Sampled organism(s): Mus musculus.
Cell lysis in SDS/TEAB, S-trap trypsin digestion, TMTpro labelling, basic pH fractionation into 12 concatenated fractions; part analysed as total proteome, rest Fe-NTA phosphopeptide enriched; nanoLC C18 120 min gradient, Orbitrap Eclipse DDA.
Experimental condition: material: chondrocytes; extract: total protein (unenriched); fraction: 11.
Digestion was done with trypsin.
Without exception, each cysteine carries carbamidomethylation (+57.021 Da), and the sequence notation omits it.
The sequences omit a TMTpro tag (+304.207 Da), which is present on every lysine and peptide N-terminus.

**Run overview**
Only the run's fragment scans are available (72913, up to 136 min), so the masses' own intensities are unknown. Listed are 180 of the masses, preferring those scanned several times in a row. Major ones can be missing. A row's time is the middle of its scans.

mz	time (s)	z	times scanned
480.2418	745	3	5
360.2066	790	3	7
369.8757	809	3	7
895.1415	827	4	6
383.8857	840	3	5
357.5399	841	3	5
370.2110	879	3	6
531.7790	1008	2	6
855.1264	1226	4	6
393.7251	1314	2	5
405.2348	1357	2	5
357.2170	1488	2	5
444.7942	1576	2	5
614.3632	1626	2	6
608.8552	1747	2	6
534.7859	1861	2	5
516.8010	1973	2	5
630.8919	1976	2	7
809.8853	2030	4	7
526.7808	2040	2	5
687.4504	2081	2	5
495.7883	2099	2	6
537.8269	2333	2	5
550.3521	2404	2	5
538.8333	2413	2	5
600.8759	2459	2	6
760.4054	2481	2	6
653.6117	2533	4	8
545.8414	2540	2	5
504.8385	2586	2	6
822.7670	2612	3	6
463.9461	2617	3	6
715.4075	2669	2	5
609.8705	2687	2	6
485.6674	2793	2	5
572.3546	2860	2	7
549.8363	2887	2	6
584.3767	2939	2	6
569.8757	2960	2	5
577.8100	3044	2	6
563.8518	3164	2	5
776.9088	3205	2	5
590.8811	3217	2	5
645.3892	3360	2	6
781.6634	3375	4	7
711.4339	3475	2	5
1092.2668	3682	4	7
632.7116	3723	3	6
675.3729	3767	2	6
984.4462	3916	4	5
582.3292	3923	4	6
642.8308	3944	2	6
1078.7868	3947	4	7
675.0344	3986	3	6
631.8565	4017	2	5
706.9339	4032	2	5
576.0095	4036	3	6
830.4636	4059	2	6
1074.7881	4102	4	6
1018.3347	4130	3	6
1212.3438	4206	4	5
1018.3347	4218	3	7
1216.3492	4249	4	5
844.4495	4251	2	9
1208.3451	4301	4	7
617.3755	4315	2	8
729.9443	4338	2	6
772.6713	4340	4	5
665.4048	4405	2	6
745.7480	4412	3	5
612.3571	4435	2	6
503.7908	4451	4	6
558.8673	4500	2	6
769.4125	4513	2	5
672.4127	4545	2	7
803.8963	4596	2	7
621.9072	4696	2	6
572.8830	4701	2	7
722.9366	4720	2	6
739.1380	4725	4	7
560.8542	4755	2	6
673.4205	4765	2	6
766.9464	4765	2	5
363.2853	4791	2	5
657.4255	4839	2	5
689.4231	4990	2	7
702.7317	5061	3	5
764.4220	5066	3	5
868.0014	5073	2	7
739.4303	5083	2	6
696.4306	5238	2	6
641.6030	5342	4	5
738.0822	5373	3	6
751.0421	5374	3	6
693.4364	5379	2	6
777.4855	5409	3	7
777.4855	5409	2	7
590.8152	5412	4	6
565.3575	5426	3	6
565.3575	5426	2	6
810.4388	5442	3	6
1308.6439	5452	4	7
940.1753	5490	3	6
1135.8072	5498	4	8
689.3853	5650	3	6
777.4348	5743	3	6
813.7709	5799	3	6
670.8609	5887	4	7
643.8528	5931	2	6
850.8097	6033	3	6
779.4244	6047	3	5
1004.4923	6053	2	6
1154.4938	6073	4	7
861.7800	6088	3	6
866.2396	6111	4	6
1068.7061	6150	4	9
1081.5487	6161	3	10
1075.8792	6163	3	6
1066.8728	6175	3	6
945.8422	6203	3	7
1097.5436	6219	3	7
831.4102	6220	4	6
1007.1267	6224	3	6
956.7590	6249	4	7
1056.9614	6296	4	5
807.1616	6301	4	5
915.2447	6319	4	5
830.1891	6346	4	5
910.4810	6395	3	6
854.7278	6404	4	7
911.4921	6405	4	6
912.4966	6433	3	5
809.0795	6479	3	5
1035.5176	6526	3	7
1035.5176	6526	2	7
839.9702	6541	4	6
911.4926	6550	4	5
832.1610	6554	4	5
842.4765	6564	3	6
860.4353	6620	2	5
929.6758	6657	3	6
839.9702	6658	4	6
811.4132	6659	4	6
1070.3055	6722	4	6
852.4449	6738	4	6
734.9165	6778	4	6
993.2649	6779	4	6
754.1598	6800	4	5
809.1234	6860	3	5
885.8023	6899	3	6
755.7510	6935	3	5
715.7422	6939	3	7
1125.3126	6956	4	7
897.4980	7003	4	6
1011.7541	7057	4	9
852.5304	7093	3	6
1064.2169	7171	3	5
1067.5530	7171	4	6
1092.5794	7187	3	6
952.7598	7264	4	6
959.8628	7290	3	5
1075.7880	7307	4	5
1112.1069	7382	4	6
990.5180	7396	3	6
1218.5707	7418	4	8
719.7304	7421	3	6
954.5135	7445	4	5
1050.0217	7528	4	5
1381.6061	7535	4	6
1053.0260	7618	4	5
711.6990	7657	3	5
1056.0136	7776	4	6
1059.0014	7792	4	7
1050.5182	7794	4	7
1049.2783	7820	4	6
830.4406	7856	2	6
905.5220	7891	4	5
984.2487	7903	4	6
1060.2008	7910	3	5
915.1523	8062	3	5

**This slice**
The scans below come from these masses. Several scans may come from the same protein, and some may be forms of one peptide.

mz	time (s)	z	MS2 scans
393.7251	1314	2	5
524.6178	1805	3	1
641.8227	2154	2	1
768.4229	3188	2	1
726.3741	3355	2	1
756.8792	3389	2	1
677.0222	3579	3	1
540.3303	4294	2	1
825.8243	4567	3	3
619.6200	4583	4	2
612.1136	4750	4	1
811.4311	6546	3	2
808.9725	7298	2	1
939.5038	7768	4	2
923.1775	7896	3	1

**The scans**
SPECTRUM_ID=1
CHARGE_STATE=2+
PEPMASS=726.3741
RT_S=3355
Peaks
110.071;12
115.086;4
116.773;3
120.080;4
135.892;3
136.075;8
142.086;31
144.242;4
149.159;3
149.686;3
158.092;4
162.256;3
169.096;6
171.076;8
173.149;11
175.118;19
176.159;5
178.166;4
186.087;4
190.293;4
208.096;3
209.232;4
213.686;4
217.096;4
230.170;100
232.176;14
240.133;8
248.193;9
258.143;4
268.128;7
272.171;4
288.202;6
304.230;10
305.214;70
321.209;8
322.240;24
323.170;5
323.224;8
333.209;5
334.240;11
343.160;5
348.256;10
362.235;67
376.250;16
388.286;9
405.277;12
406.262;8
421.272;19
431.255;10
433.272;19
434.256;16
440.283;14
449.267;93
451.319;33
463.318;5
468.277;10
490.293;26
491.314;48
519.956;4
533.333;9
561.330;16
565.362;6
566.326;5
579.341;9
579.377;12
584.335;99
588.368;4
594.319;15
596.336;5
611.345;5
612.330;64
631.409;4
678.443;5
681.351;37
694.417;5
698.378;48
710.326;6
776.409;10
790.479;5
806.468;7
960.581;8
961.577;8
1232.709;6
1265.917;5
Annotation: none made
Candidate: no confident match

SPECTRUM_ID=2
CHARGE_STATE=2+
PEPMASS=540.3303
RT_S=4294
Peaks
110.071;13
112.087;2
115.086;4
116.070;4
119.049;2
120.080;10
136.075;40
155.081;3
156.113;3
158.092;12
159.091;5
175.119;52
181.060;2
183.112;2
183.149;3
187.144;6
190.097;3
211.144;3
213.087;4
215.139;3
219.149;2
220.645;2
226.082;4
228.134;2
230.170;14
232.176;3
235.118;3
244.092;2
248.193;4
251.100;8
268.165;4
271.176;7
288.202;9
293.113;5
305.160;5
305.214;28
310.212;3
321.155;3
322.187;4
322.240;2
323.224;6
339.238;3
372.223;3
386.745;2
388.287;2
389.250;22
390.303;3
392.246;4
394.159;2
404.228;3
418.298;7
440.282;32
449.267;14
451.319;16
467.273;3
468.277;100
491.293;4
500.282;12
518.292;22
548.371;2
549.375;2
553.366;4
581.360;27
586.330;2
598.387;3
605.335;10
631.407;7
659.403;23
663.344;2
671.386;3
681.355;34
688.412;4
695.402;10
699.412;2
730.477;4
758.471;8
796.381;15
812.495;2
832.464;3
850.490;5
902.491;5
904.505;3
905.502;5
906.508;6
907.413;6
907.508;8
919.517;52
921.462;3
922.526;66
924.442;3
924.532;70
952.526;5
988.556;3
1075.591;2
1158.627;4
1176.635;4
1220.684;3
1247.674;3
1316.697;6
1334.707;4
Annotation: 112.087: immonium R-NH3; 120.080: immonium F; 158.092: y1-NH3; 175.119: y1; 305.160: y2-NH3; 305.214: cleaved tag; 322.187: y2; 392.246: b1; 404.228: y3-NH3; 449.267: b2; 631.407: a4; 659.403: b4; 671.386: y6-NH3; 688.412: y6; 730.477: a5; 758.471: b5
Candidate: SGPLVFR 90%
Protein: Transmembrane protein 87B (Tmem87b, Q8BKU8)
Apparently also in the isolation window: YLNQDYETLR/3 at m/z 540.29, with 288.202: y2; 389.250: y3; 518.292: y4; 581.360: b2; 681.355: y5; 695.402: b3; 796.381: y6; 924.442: y7

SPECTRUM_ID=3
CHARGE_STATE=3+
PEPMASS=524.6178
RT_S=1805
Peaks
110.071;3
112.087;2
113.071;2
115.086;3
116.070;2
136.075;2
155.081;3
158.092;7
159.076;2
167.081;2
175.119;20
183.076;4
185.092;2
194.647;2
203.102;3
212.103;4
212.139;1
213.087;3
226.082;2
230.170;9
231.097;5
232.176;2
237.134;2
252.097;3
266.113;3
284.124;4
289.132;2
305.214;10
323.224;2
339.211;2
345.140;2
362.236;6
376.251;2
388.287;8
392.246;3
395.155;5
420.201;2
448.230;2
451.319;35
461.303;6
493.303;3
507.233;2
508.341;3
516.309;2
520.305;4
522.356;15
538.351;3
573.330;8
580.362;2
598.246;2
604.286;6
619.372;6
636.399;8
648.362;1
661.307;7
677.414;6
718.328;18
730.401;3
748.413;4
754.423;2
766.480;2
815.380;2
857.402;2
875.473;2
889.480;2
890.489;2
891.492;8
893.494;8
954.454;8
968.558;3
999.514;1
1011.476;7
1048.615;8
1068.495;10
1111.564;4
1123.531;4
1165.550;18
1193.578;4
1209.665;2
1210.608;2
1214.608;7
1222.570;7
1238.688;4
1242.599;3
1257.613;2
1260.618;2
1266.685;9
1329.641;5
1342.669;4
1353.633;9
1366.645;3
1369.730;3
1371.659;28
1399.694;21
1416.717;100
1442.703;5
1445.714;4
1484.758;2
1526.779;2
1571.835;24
Annotation: 112.087: immonium R-NH3; 158.092: y1-NH3; 175.119: y1; 289.132: y2-NH3; 305.214: cleaved tag; 362.236: b1; 420.201: y4; 507.233: y5; 516.309: b3; 573.330: b4; 604.286: y6; 661.307: y7; 718.328: y8; 968.558: b8; 999.514: y10; 1193.578: y13-NH3; 1209.665: b11; 1210.608: y13; 1238.688: a12; 1266.685: b12; 1571.835: prec
Candidate: GPGGPR(+28.03)GGPSGGMR 75%
Protein: Ras GTPase-activating protein-binding protein 1 (G3bp1, P97855), if the peptide is right

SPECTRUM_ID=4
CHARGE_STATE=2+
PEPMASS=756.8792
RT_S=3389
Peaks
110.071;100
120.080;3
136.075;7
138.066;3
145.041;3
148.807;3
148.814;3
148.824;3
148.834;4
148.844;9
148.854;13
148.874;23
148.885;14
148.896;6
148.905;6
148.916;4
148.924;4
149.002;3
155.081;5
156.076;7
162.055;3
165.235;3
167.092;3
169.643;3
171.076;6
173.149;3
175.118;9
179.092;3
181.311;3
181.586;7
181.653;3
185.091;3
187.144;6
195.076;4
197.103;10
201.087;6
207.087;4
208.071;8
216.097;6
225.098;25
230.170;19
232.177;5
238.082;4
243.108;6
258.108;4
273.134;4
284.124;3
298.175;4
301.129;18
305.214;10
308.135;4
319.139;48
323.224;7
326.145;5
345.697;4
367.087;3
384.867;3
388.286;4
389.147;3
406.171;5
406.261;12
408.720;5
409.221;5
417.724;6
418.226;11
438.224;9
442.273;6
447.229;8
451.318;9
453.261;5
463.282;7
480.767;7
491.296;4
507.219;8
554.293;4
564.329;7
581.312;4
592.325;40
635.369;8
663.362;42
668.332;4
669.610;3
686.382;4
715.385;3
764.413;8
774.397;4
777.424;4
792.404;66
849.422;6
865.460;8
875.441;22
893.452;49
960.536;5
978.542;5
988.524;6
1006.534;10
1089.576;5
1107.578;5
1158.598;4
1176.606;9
Annotation: 110.071: immonium H; 136.075: immonium Y; 197.103: internal SH-CO; 201.087: internal EA; 207.087: internal SH-H2O; 225.098: internal SH; 258.108: internal GEA; 301.129: y2-H2O; 305.214: cleaved tag; 308.135: internal TSH-H2O; 319.139: y2; 326.145: internal TSH; 406.171: y3; 406.261: b1; 463.282: b2; 507.219: y4; 564.329: a3; 592.325: b3; 635.369: a4; 663.362: b4; 764.413: a5; 774.397: b5-H2O; 792.404: b5; 865.460: a6; 875.441: b6-H2O; 893.452: b6; 978.542: a7; 988.524: b7-H2O; 1006.534: b7; 1089.576: b8-H2O; 1107.578: b8; 1176.606: b9-H2O
Candidate: TGEAETITSHY 99%
Protein: ER lumen protein-retaining receptor 1 (Kdelr1, Q99JH8)

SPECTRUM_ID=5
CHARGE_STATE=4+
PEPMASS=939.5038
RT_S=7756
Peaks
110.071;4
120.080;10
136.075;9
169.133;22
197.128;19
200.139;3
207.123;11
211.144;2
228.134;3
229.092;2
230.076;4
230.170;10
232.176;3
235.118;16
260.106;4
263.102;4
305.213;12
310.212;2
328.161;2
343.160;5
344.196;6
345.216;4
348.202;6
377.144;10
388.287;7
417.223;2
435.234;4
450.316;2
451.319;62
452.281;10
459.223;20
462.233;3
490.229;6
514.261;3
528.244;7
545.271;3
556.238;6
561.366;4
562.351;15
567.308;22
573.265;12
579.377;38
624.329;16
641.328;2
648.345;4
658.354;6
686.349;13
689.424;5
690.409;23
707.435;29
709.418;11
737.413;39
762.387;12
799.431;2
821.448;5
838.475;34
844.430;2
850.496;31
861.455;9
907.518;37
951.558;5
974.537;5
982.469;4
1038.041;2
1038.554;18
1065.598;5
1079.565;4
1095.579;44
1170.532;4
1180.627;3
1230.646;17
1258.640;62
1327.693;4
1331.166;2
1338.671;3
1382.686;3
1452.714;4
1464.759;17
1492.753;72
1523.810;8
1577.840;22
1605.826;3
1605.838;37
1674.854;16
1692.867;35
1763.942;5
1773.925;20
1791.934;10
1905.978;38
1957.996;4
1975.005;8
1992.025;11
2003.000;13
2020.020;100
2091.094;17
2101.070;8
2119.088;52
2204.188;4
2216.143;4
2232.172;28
Annotation: 110.071: immonium H; 120.080: immonium F; 136.075: immonium Y; 169.133: internal PV-CO; 197.128: internal PV; 200.139: internal NL-CO; 207.123: internal PH-CO; 211.144: internal LP; 228.134: internal NL; 229.092: internal NN; 230.076: internal DN; 235.118: internal PH; 260.106: internal MQ; 263.102: internal FD; 305.213: cleaved tag; 310.212: internal VLP; 328.161: internal VNN; 343.160: internal DNL; 344.196: internal PVF; 348.202: internal PHI; 377.144: internal FDN; 435.234: internal PHIS; 451.319: y1; 452.281: b1; 459.223: internal PVFD; 490.229: internal FDNL; 561.366: y2-H2O; 562.351: y2-NH3; 567.308: b2; 573.265: internal PVFDN; 579.377: y2; 624.329: b3; 648.345: internal PHISVN; 686.349: internal PVFDNL; 689.424: y3-H2O; 690.409: y3-NH3; 707.435: y3; 709.418: a4; 737.413: b4; 821.448: y4-NH3; 838.475: y4; 850.496: b5; 907.518: b6; 951.558: y5; 1038.554: b7; 1065.598: y6; 1095.579: b8; 1180.627: y7; 1230.646: a9; 1258.640: b9; 1327.693: y8; 1464.759: a11; 1492.753: b11; 1523.810: y10; 1577.840: a12; 1605.838: b12; 1674.854: b13-H2O; 1692.867: b13; 1763.942: a14; 1773.925: b14-H2O; 1791.934: b14; 1905.978: b15; 1992.025: a16; 2003.000: b16-NH3; 2020.020: b16; 2091.094: a17; 2101.070: b17-H2O; 2119.088: b17; 2204.188: a18; 2232.172: b18
Candidate: FDGILGMGYPHISVNNVLPVFDNLMQQK 99%
Protein: Cathepsin D (Ctsd, P18242)

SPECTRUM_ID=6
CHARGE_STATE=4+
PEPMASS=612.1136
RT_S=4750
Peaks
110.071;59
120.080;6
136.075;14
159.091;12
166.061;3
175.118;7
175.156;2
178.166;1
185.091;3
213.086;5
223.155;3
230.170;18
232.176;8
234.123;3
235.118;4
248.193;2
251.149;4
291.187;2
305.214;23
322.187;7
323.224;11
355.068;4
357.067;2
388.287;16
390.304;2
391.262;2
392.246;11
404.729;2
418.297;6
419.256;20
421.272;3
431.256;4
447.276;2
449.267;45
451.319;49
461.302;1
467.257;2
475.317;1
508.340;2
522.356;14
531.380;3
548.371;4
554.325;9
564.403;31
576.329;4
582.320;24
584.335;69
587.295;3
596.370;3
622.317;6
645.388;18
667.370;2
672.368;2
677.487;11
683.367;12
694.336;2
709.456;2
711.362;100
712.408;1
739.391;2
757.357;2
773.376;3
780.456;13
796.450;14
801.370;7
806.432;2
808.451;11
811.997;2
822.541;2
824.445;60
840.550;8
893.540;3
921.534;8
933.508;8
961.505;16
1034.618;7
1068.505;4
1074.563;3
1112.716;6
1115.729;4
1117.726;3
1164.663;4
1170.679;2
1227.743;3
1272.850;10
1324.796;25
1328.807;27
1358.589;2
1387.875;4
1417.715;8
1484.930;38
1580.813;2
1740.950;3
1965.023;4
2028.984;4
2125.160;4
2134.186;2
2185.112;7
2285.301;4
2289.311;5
Annotation: 110.071: immonium H; 136.075: immonium Y; 185.091: internal PD-CO; 213.086: internal PD; 223.155: internal LH-CO; 235.118: internal HP; 251.149: internal LH; 305.214: cleaved tag; 391.262: a1; 419.256: b1; 451.319: y1; 554.325: a2; 564.403: y2; 582.320: b2; 587.295: b7++; 596.370: internal KY; 645.388: internal PDK; 677.487: y3; 683.367: a3; 694.336: b3-NH3; 709.456: internal KYI; 711.362: b3; 796.450: a4; 806.432: b4-H2O; 808.451: internal PDKY; 822.541: y4-H2O; 824.445: b4; 840.550: y4; 921.534: internal PDKYI; 933.508: a5; 961.505: b5; 1034.618: internal PDKYIL; 1272.850: y5; 1387.875: y6; 1484.930: y7
Candidate: NYELHPDKYILK 99%
Protein: Cathepsin D (Ctsd, P18242)

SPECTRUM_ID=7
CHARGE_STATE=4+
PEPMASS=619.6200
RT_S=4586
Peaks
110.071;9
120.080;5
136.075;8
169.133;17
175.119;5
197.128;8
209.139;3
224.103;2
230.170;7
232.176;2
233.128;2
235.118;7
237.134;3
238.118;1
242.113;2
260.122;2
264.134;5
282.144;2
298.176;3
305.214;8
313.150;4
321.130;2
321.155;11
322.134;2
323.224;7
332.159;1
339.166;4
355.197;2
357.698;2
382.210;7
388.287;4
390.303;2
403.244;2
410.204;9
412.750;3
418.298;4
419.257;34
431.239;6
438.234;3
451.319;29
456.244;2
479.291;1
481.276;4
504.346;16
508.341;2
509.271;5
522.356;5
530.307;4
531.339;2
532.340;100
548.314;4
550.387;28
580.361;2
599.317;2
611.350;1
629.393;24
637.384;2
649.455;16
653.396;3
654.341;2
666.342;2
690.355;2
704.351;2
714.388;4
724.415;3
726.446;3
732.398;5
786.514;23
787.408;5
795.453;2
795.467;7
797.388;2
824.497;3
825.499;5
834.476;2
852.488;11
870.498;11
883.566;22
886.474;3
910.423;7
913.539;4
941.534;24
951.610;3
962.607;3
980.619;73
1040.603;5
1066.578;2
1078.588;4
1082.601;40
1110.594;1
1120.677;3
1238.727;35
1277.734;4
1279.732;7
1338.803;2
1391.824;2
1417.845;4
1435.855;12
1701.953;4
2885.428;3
Annotation: 110.071: immonium H; 169.133: internal VP-CO; 197.128: internal VP; 209.139: internal HV-CO; 224.103: internal PSG-H2O; 235.118: internal PH; 237.134: internal HV; 242.113: internal PSG; 260.122: internal TGT; 264.134: internal PPS-H2O; 282.144: internal PPS; 298.176: internal PVT; 305.214: cleaved tag; 313.150: internal PSGA; 339.166: internal PPSG; 355.197: internal PVTG; 410.204: internal PPSGA; 419.257: b1; 431.239: internal PPHV; 451.319: y1; 456.244: internal PVTGT; 479.291: y11+++; 504.346: a2; 509.271: internal PPSGAV; 530.307: internal PPHVV; 532.340: b2; 550.387: y2; 629.393: b3; 649.455: y3; 726.446: b4; 786.514: y4; 795.467: b5-H2O; 852.488: b6-H2O; 870.498: b6; 883.566: y5; 913.539: a7; 941.534: b7; 980.619: y6; 1040.603: b8; 1120.677: y8-H2O; 1338.803: y10; 1417.845: y11-H2O; 1435.855: y11
Candidate: NLPPSGAVPVTGTPPHVVK 99%
Protein: Ras GTPase-activating protein-binding protein 1 (G3bp1, P97855)

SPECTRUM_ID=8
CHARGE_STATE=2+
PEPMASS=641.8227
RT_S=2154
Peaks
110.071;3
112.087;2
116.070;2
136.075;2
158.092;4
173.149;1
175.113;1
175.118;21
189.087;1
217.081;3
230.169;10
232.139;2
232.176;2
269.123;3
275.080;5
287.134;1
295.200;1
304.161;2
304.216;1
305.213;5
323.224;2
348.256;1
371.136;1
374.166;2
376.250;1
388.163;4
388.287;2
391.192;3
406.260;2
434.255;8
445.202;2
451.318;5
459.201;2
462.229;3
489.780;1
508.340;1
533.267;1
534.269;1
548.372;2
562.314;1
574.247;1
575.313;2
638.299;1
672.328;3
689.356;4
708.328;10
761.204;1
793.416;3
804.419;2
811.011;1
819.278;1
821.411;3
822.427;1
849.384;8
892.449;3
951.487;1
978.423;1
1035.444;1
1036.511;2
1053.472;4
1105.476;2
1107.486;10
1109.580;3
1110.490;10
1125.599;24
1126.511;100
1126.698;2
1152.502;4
Annotation: 112.087: immonium R-NH3; 158.092: y1-NH3; 175.118: y1; 287.134: y2-NH3; 304.161: y2; 305.213: cleaved tag; 374.166: y3-NH3; 388.163: internal CNL; 391.192: y3; 406.260: a1; 434.255: b1; 445.202: y4-NH3; 459.201: internal CNLA; 462.229: y4; 575.313: y5; 672.328: y6-NH3; 689.356: y6; 708.328: b3; 793.416: a4; 821.411: b4; 849.384: y7; 892.449: b5
Candidate: ECNLASER 99%
Protein: DNA helicase B (Helb, Q6NVF4)

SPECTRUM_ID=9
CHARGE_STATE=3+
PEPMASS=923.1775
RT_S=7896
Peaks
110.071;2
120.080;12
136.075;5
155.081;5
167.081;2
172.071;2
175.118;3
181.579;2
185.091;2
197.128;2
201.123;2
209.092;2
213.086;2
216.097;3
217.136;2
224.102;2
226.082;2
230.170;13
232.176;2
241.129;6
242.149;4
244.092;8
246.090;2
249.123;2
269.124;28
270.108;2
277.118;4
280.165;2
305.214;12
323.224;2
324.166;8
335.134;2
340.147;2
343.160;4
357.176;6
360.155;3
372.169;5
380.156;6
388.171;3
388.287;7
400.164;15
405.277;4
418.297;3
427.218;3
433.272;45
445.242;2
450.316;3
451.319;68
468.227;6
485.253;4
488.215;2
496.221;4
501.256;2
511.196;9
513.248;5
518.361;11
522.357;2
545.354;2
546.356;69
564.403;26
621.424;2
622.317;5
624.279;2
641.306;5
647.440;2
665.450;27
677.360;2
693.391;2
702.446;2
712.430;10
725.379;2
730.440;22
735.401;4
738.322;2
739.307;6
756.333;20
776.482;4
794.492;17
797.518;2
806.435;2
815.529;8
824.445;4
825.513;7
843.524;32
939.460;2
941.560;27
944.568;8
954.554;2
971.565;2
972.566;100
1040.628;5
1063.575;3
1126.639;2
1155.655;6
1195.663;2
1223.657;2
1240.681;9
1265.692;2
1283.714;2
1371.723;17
Annotation: 120.080: immonium F; 155.081: internal PG; 167.081: internal PS-H2O; 172.071: internal GN; 185.091: internal PS; 201.123: internal SI; 216.097: internal QD-CO; 242.149: internal LQ; 244.092: internal QD; 246.090: internal NM; 249.123: internal FE-CO; 269.124: internal PGN; 277.118: internal FE; 305.214: cleaved tag; 343.160: internal QDV; 357.176: internal LQD; 400.164: internal PGNM; 405.277: a1; 427.218: internal PSIE; 433.272: b1; 451.319: y1; 488.215: internal MLQD; 513.248: internal PGNML; 518.361: a2; 546.356: b2; 564.403: y2; 641.306: internal PGNMLQ; 647.440: y3-H2O; 665.450: y3; 702.446: a4; 712.430: b4-H2O; 730.440: b4; 776.482: y4-H2O; 794.492: y4; 815.529: a5; 825.513: b5-H2O; 843.524: b5; 941.560: y5; 944.568: a6; 954.554: b6-H2O; 972.566: b6; 1040.628: y6; 1126.639: b8; 1155.655: y7; 1223.657: b9-NH3; 1240.681: b9; 1265.692: y8-H2O; 1283.714: y8; 1371.723: b10
Candidate: QLPSIEPGNMLQDVFETLK 99%
Protein: DNA helicase B (Helb, Q6NVF4)

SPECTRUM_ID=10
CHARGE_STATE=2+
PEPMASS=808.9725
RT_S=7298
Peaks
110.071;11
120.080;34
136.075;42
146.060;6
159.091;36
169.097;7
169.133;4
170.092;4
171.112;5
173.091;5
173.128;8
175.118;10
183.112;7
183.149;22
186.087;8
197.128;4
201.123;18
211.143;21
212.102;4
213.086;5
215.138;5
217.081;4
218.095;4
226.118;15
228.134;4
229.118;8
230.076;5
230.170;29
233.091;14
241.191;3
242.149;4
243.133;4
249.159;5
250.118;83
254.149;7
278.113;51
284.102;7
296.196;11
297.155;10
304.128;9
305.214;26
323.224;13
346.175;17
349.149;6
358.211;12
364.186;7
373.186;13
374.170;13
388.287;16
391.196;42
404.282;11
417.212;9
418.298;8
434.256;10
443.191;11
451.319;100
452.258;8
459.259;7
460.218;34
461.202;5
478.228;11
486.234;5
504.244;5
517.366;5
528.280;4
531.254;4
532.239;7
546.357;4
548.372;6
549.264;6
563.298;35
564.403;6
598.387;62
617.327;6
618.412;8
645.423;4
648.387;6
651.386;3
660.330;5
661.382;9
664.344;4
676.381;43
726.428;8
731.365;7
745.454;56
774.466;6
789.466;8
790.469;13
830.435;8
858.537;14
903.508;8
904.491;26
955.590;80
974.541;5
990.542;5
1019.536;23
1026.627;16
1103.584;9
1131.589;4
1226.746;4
Annotation: none made
Candidate: unknown

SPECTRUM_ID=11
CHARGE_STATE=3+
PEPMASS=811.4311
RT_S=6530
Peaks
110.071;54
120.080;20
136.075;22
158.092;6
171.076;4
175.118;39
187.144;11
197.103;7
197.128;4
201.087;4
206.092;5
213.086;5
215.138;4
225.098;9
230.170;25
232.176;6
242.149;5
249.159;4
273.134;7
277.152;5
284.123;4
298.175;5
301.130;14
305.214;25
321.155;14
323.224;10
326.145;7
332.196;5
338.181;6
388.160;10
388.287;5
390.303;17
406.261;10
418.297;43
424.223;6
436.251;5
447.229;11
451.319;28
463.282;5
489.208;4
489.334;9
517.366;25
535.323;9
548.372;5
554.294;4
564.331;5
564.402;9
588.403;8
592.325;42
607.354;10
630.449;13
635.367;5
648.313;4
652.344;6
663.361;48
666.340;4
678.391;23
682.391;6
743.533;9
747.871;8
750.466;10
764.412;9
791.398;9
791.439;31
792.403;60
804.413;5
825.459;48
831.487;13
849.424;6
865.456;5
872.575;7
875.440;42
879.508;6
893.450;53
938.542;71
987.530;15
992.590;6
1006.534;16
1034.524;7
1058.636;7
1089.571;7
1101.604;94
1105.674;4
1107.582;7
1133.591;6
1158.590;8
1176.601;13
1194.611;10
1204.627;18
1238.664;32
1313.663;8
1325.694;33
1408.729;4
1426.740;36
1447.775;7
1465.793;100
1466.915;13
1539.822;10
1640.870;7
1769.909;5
Relative to scan 4, this peptide measures about 919.53 Da heavier. Shared peaks include scan 4's b1, b2, b3, b4, b5, b6, b7 and b8. Moved by the same mass: scan 4's y2 to 1238.664 (y10 here), y3 to 1325.694 (y11 here), y4 to 1426.740 (y12 here).
Annotation: 110.071: immonium H; 120.080: immonium F; 136.075: immonium Y; 158.092: y1-NH3; 175.118: y1; 187.144: internal TI-CO; 197.103: internal SH-CO; 197.128: internal TI-H2O; 201.087: internal EA; 215.138: internal TI; 225.098: internal SH; 242.149: internal ALG; 249.159: internal YL-CO; 273.134: internal HY-CO; 277.152: internal YL; 301.130: internal HY; 305.214: cleaved tag; 321.155: y2-NH3; 326.145: internal TSH; 332.196: internal LFA; 338.181: y2; 388.160: internal SHY; 406.261: b1; 424.223: internal YLF; 463.282: b2; 489.208: internal TSHY; 564.331: a3; 592.325: b3; 607.354: y5; 635.367: a4; 663.361: b4; 666.340: b10++; 678.391: y6; 747.871: b11++; 764.412: a5; 792.403: b5; 804.413: b12++; 825.459: y7; 865.456: a6; 875.440: b6-H2O; 893.450: b6; 938.542: y8; 1006.534: b7; 1089.571: b8-H2O; 1101.604: y9; 1107.582: b8; 1176.601: b9-H2O; 1194.611: b9; 1238.664: y10; 1313.663: b10-H2O; 1325.694: y11; 1408.729: y12-H2O; 1426.740: y12; 1539.822: y13; 1640.870: y14; 1769.909: y15
Candidate: TGEAETITSHYLFALGVYR 99%
Protein: ER lumen protein-retaining receptor 1 (Kdelr1, Q99JH8)

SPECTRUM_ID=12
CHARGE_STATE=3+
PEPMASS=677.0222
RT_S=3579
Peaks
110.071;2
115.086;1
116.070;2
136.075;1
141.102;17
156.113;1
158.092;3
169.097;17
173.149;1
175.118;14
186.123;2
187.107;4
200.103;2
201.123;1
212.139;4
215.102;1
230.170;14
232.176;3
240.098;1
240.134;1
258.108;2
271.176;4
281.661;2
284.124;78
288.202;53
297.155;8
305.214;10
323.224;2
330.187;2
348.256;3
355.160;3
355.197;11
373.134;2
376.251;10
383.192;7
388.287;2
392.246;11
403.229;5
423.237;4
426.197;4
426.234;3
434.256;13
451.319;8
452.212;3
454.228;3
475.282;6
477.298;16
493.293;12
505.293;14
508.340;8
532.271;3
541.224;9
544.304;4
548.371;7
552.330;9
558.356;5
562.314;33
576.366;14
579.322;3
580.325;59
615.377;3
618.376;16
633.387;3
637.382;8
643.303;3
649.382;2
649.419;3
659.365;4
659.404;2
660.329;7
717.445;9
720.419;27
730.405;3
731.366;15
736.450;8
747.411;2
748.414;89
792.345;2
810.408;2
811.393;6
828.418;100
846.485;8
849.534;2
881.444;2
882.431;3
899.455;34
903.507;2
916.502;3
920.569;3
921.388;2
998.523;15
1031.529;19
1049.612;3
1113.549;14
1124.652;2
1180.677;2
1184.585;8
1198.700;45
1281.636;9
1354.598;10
Annotation: 141.102: internal PA-CO; 158.092: y1-NH3; 169.097: internal PA; 175.118: y1; 187.107: internal DV-CO; 200.103: internal AQ; 215.102: internal DV; 240.098: internal QE-H2O; 240.134: internal APA; 258.108: internal QE; 271.176: y2-NH3; 284.124: internal PAD; 288.202: y2; 297.155: internal PAQ; 305.214: cleaved tag; 355.160: internal APAD; 373.134: internal QED; 383.192: internal PADV; 392.246: b1; 403.229: y3; 426.197: internal PAQE; 452.212: internal PAPAD; 454.228: internal PADVA; 475.282: b2-H2O; 493.293: b2; 532.271: y4; 541.224: internal PAQED; 552.330: a3; 562.314: b3-H2O; 580.325: b3; 643.303: y5-NH3; 659.365: b4-H2O; 660.329: y5; 720.419: a5; 730.405: b5-H2O; 731.366: y6; 748.414: b5; 810.408: y7-H2O; 811.393: y7-NH3; 828.418: y7; 881.444: y8-H2O; 882.431: y8-NH3; 899.455: y8; 916.502: b7; 998.523: y9; 1031.529: b8; 1113.549: y10; 1184.585: y11; 1281.636: y12
Candidate: STSPAPADVAPAQEDLR 99%
Protein: Ras GTPase-activating protein-binding protein 1 (G3bp1, P97855)
Apparently also in the isolation window: EAIVEGK/2 at m/z 677.42, with 451.319: y1; 505.293: b2; 508.340: y2; 618.376: b3; 637.382: y3; 717.445: b4; 736.450: y4; 846.485: b5; 849.534: y5; 903.507: b6; 920.569: y6

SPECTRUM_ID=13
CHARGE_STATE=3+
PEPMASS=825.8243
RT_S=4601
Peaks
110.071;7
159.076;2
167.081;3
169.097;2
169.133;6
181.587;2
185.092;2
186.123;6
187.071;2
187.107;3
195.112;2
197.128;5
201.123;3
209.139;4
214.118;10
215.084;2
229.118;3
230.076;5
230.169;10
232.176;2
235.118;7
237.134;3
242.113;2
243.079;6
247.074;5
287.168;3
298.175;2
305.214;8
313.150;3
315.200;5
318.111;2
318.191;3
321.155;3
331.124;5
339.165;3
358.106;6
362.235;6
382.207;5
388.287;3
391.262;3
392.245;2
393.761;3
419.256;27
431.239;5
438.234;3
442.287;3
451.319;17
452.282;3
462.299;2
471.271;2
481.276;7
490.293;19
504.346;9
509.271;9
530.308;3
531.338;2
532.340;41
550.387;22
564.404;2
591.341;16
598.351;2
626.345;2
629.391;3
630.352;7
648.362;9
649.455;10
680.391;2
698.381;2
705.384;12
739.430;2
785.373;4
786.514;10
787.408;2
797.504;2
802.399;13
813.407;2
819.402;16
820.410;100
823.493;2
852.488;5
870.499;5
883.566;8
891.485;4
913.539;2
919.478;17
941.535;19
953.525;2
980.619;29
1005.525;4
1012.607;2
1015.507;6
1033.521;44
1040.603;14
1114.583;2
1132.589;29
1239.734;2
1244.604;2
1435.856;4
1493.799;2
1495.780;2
Same neutral mass as scan 7, at another charge and at about the same time. The peaks in common include that scan's b8, y1, y2, y3, y4, y5, y6 and y11.
Annotation: 110.071: immonium H; 242.113: internal PSG; 298.175: internal PVT; 305.214: cleaved tag; 313.150: internal PSGA; 339.165: internal PPSG; 391.262: a1; 393.761: y4++; 419.256: b1; 431.239: internal PPHV; 442.287: y5++; 451.319: y1; 504.346: a2; 509.271: internal PPSGAV; 530.308: internal PPHVV; 532.340: b2; 550.387: y2; 629.391: b3; 649.455: y3; 786.514: y4; 852.488: b6-H2O; 870.499: b6; 883.566: y5; 913.539: a7; 941.535: b7; 980.619: y6; 1012.607: a8; 1040.603: b8; 1239.734: y9; 1435.856: y11
Candidate: NLPPSGAVPVTGTPPHVVK 99%
Protein: Ras GTPase-activating protein-binding protein 1 (G3bp1, P97855)

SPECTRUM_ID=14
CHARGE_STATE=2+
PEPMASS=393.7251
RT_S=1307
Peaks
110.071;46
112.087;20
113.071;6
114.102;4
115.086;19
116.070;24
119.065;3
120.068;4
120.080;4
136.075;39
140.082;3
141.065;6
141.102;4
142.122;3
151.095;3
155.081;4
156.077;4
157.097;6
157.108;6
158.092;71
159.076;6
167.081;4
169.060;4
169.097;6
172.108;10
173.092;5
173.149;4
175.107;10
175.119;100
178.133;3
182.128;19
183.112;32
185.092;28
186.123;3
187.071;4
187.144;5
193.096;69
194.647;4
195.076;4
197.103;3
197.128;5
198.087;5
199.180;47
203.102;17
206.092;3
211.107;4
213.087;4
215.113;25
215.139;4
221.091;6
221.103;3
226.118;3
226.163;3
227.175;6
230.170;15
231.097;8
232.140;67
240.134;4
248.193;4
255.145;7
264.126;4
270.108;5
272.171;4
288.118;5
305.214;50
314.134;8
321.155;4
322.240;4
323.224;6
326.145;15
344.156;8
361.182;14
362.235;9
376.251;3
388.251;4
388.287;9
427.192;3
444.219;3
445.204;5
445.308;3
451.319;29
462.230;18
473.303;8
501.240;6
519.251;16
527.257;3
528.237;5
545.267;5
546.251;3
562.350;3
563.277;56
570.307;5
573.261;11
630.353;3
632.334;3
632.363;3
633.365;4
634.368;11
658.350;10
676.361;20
Annotation: none made
Candidate: unidentified

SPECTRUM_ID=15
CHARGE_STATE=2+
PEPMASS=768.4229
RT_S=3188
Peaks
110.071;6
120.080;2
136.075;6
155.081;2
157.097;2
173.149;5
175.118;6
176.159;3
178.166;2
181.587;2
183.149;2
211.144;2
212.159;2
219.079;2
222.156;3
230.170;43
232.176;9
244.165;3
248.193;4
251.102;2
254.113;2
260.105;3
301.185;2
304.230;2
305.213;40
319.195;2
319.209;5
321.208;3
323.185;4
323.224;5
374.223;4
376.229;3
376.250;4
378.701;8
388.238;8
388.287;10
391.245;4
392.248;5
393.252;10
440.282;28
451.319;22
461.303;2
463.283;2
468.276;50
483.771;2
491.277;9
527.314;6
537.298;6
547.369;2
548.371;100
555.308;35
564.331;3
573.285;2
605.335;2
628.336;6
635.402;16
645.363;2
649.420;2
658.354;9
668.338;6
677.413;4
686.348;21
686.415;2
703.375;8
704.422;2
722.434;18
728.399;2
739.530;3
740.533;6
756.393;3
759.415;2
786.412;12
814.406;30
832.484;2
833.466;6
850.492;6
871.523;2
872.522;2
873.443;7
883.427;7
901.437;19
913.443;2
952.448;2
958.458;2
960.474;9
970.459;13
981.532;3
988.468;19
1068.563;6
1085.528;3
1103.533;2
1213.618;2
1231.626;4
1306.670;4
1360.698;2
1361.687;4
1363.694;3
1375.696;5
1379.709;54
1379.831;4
Annotation: 136.075: immonium Y; 219.079: internal SM; 260.105: internal MQ; 305.213: cleaved tag; 440.282: a1; 451.319: y1; 468.276: b1; 527.314: a2; 537.298: b2-H2O; 548.371: y2; 555.308: b2; 635.402: y3; 658.354: a3; 668.338: b3-H2O; 686.348: b3; 704.422: y4-H2O; 722.434: y4; 759.415: prec-H2O++; 786.412: a4; 814.406: b4; 832.484: y5-H2O; 833.466: y5-NH3; 850.492: y5; 873.443: a5; 883.427: b5-H2O; 901.437: b5; 960.474: a6; 970.459: b6-H2O; 981.532: y6; 988.468: b6; 1068.563: y7; 1085.528: b7
Candidate: YSMQSSPK 99%
Protein: Cathepsin D (Ctsd, P18242)

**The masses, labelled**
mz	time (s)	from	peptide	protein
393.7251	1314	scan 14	unassigned	-
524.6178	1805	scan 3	GPGGPR(+28.03)GGPSGGMR (uncertain)	G3bp1, if the peptide is right
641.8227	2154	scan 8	ECNLASER	Helb
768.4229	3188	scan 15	YSMQSSPK	Ctsd
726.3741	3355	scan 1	unassigned	-
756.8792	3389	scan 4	TGEAETITSHY	Kdelr1
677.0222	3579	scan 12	STSPAPADVAPAQEDLR	G3bp1
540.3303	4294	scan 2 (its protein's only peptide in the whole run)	SGPLVFR	Tmem87b (rests on one peptide)
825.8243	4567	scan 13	NLPPSGAVPVTGTPPHVVK	G3bp1
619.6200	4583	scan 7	NLPPSGAVPVTGTPPHVVK	G3bp1
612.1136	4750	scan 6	NYELHPDKYILK	Ctsd
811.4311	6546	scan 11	TGEAETITSHYLFALGVYR	Kdelr1
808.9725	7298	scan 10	unassigned	-
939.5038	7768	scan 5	FDGILGMGYPHISVNNVLPVFDNLMQQK	Ctsd
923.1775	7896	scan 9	QLPSIEPGNMLQDVFETLK	Helb

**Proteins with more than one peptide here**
- Scans 4 and 11: 2 peptides of ER lumen protein-retaining receptor 1 (Kdelr1, Q99JH8). These scans cover residues 141-159 of its 212 residues.
- Scans 5, 6 and 15: 3 peptides of Cathepsin D (Ctsd, P18242). These scans cover residues 55-62, 193-220 and 344-355 of its 410 residues.
- Scans 7, 12 and 13: 2 peptides of Ras GTPase-activating protein-binding protein 1 (G3bp1, P97855). These scans cover residues 229-245 and 256-274 of its 465 residues. Scan 3 may belong here too.
- Scans 8 and 9: 2 peptides of DNA helicase B (Helb, Q6NVF4). These scans cover residues 128-135 and 604-622 of its 1074 residues.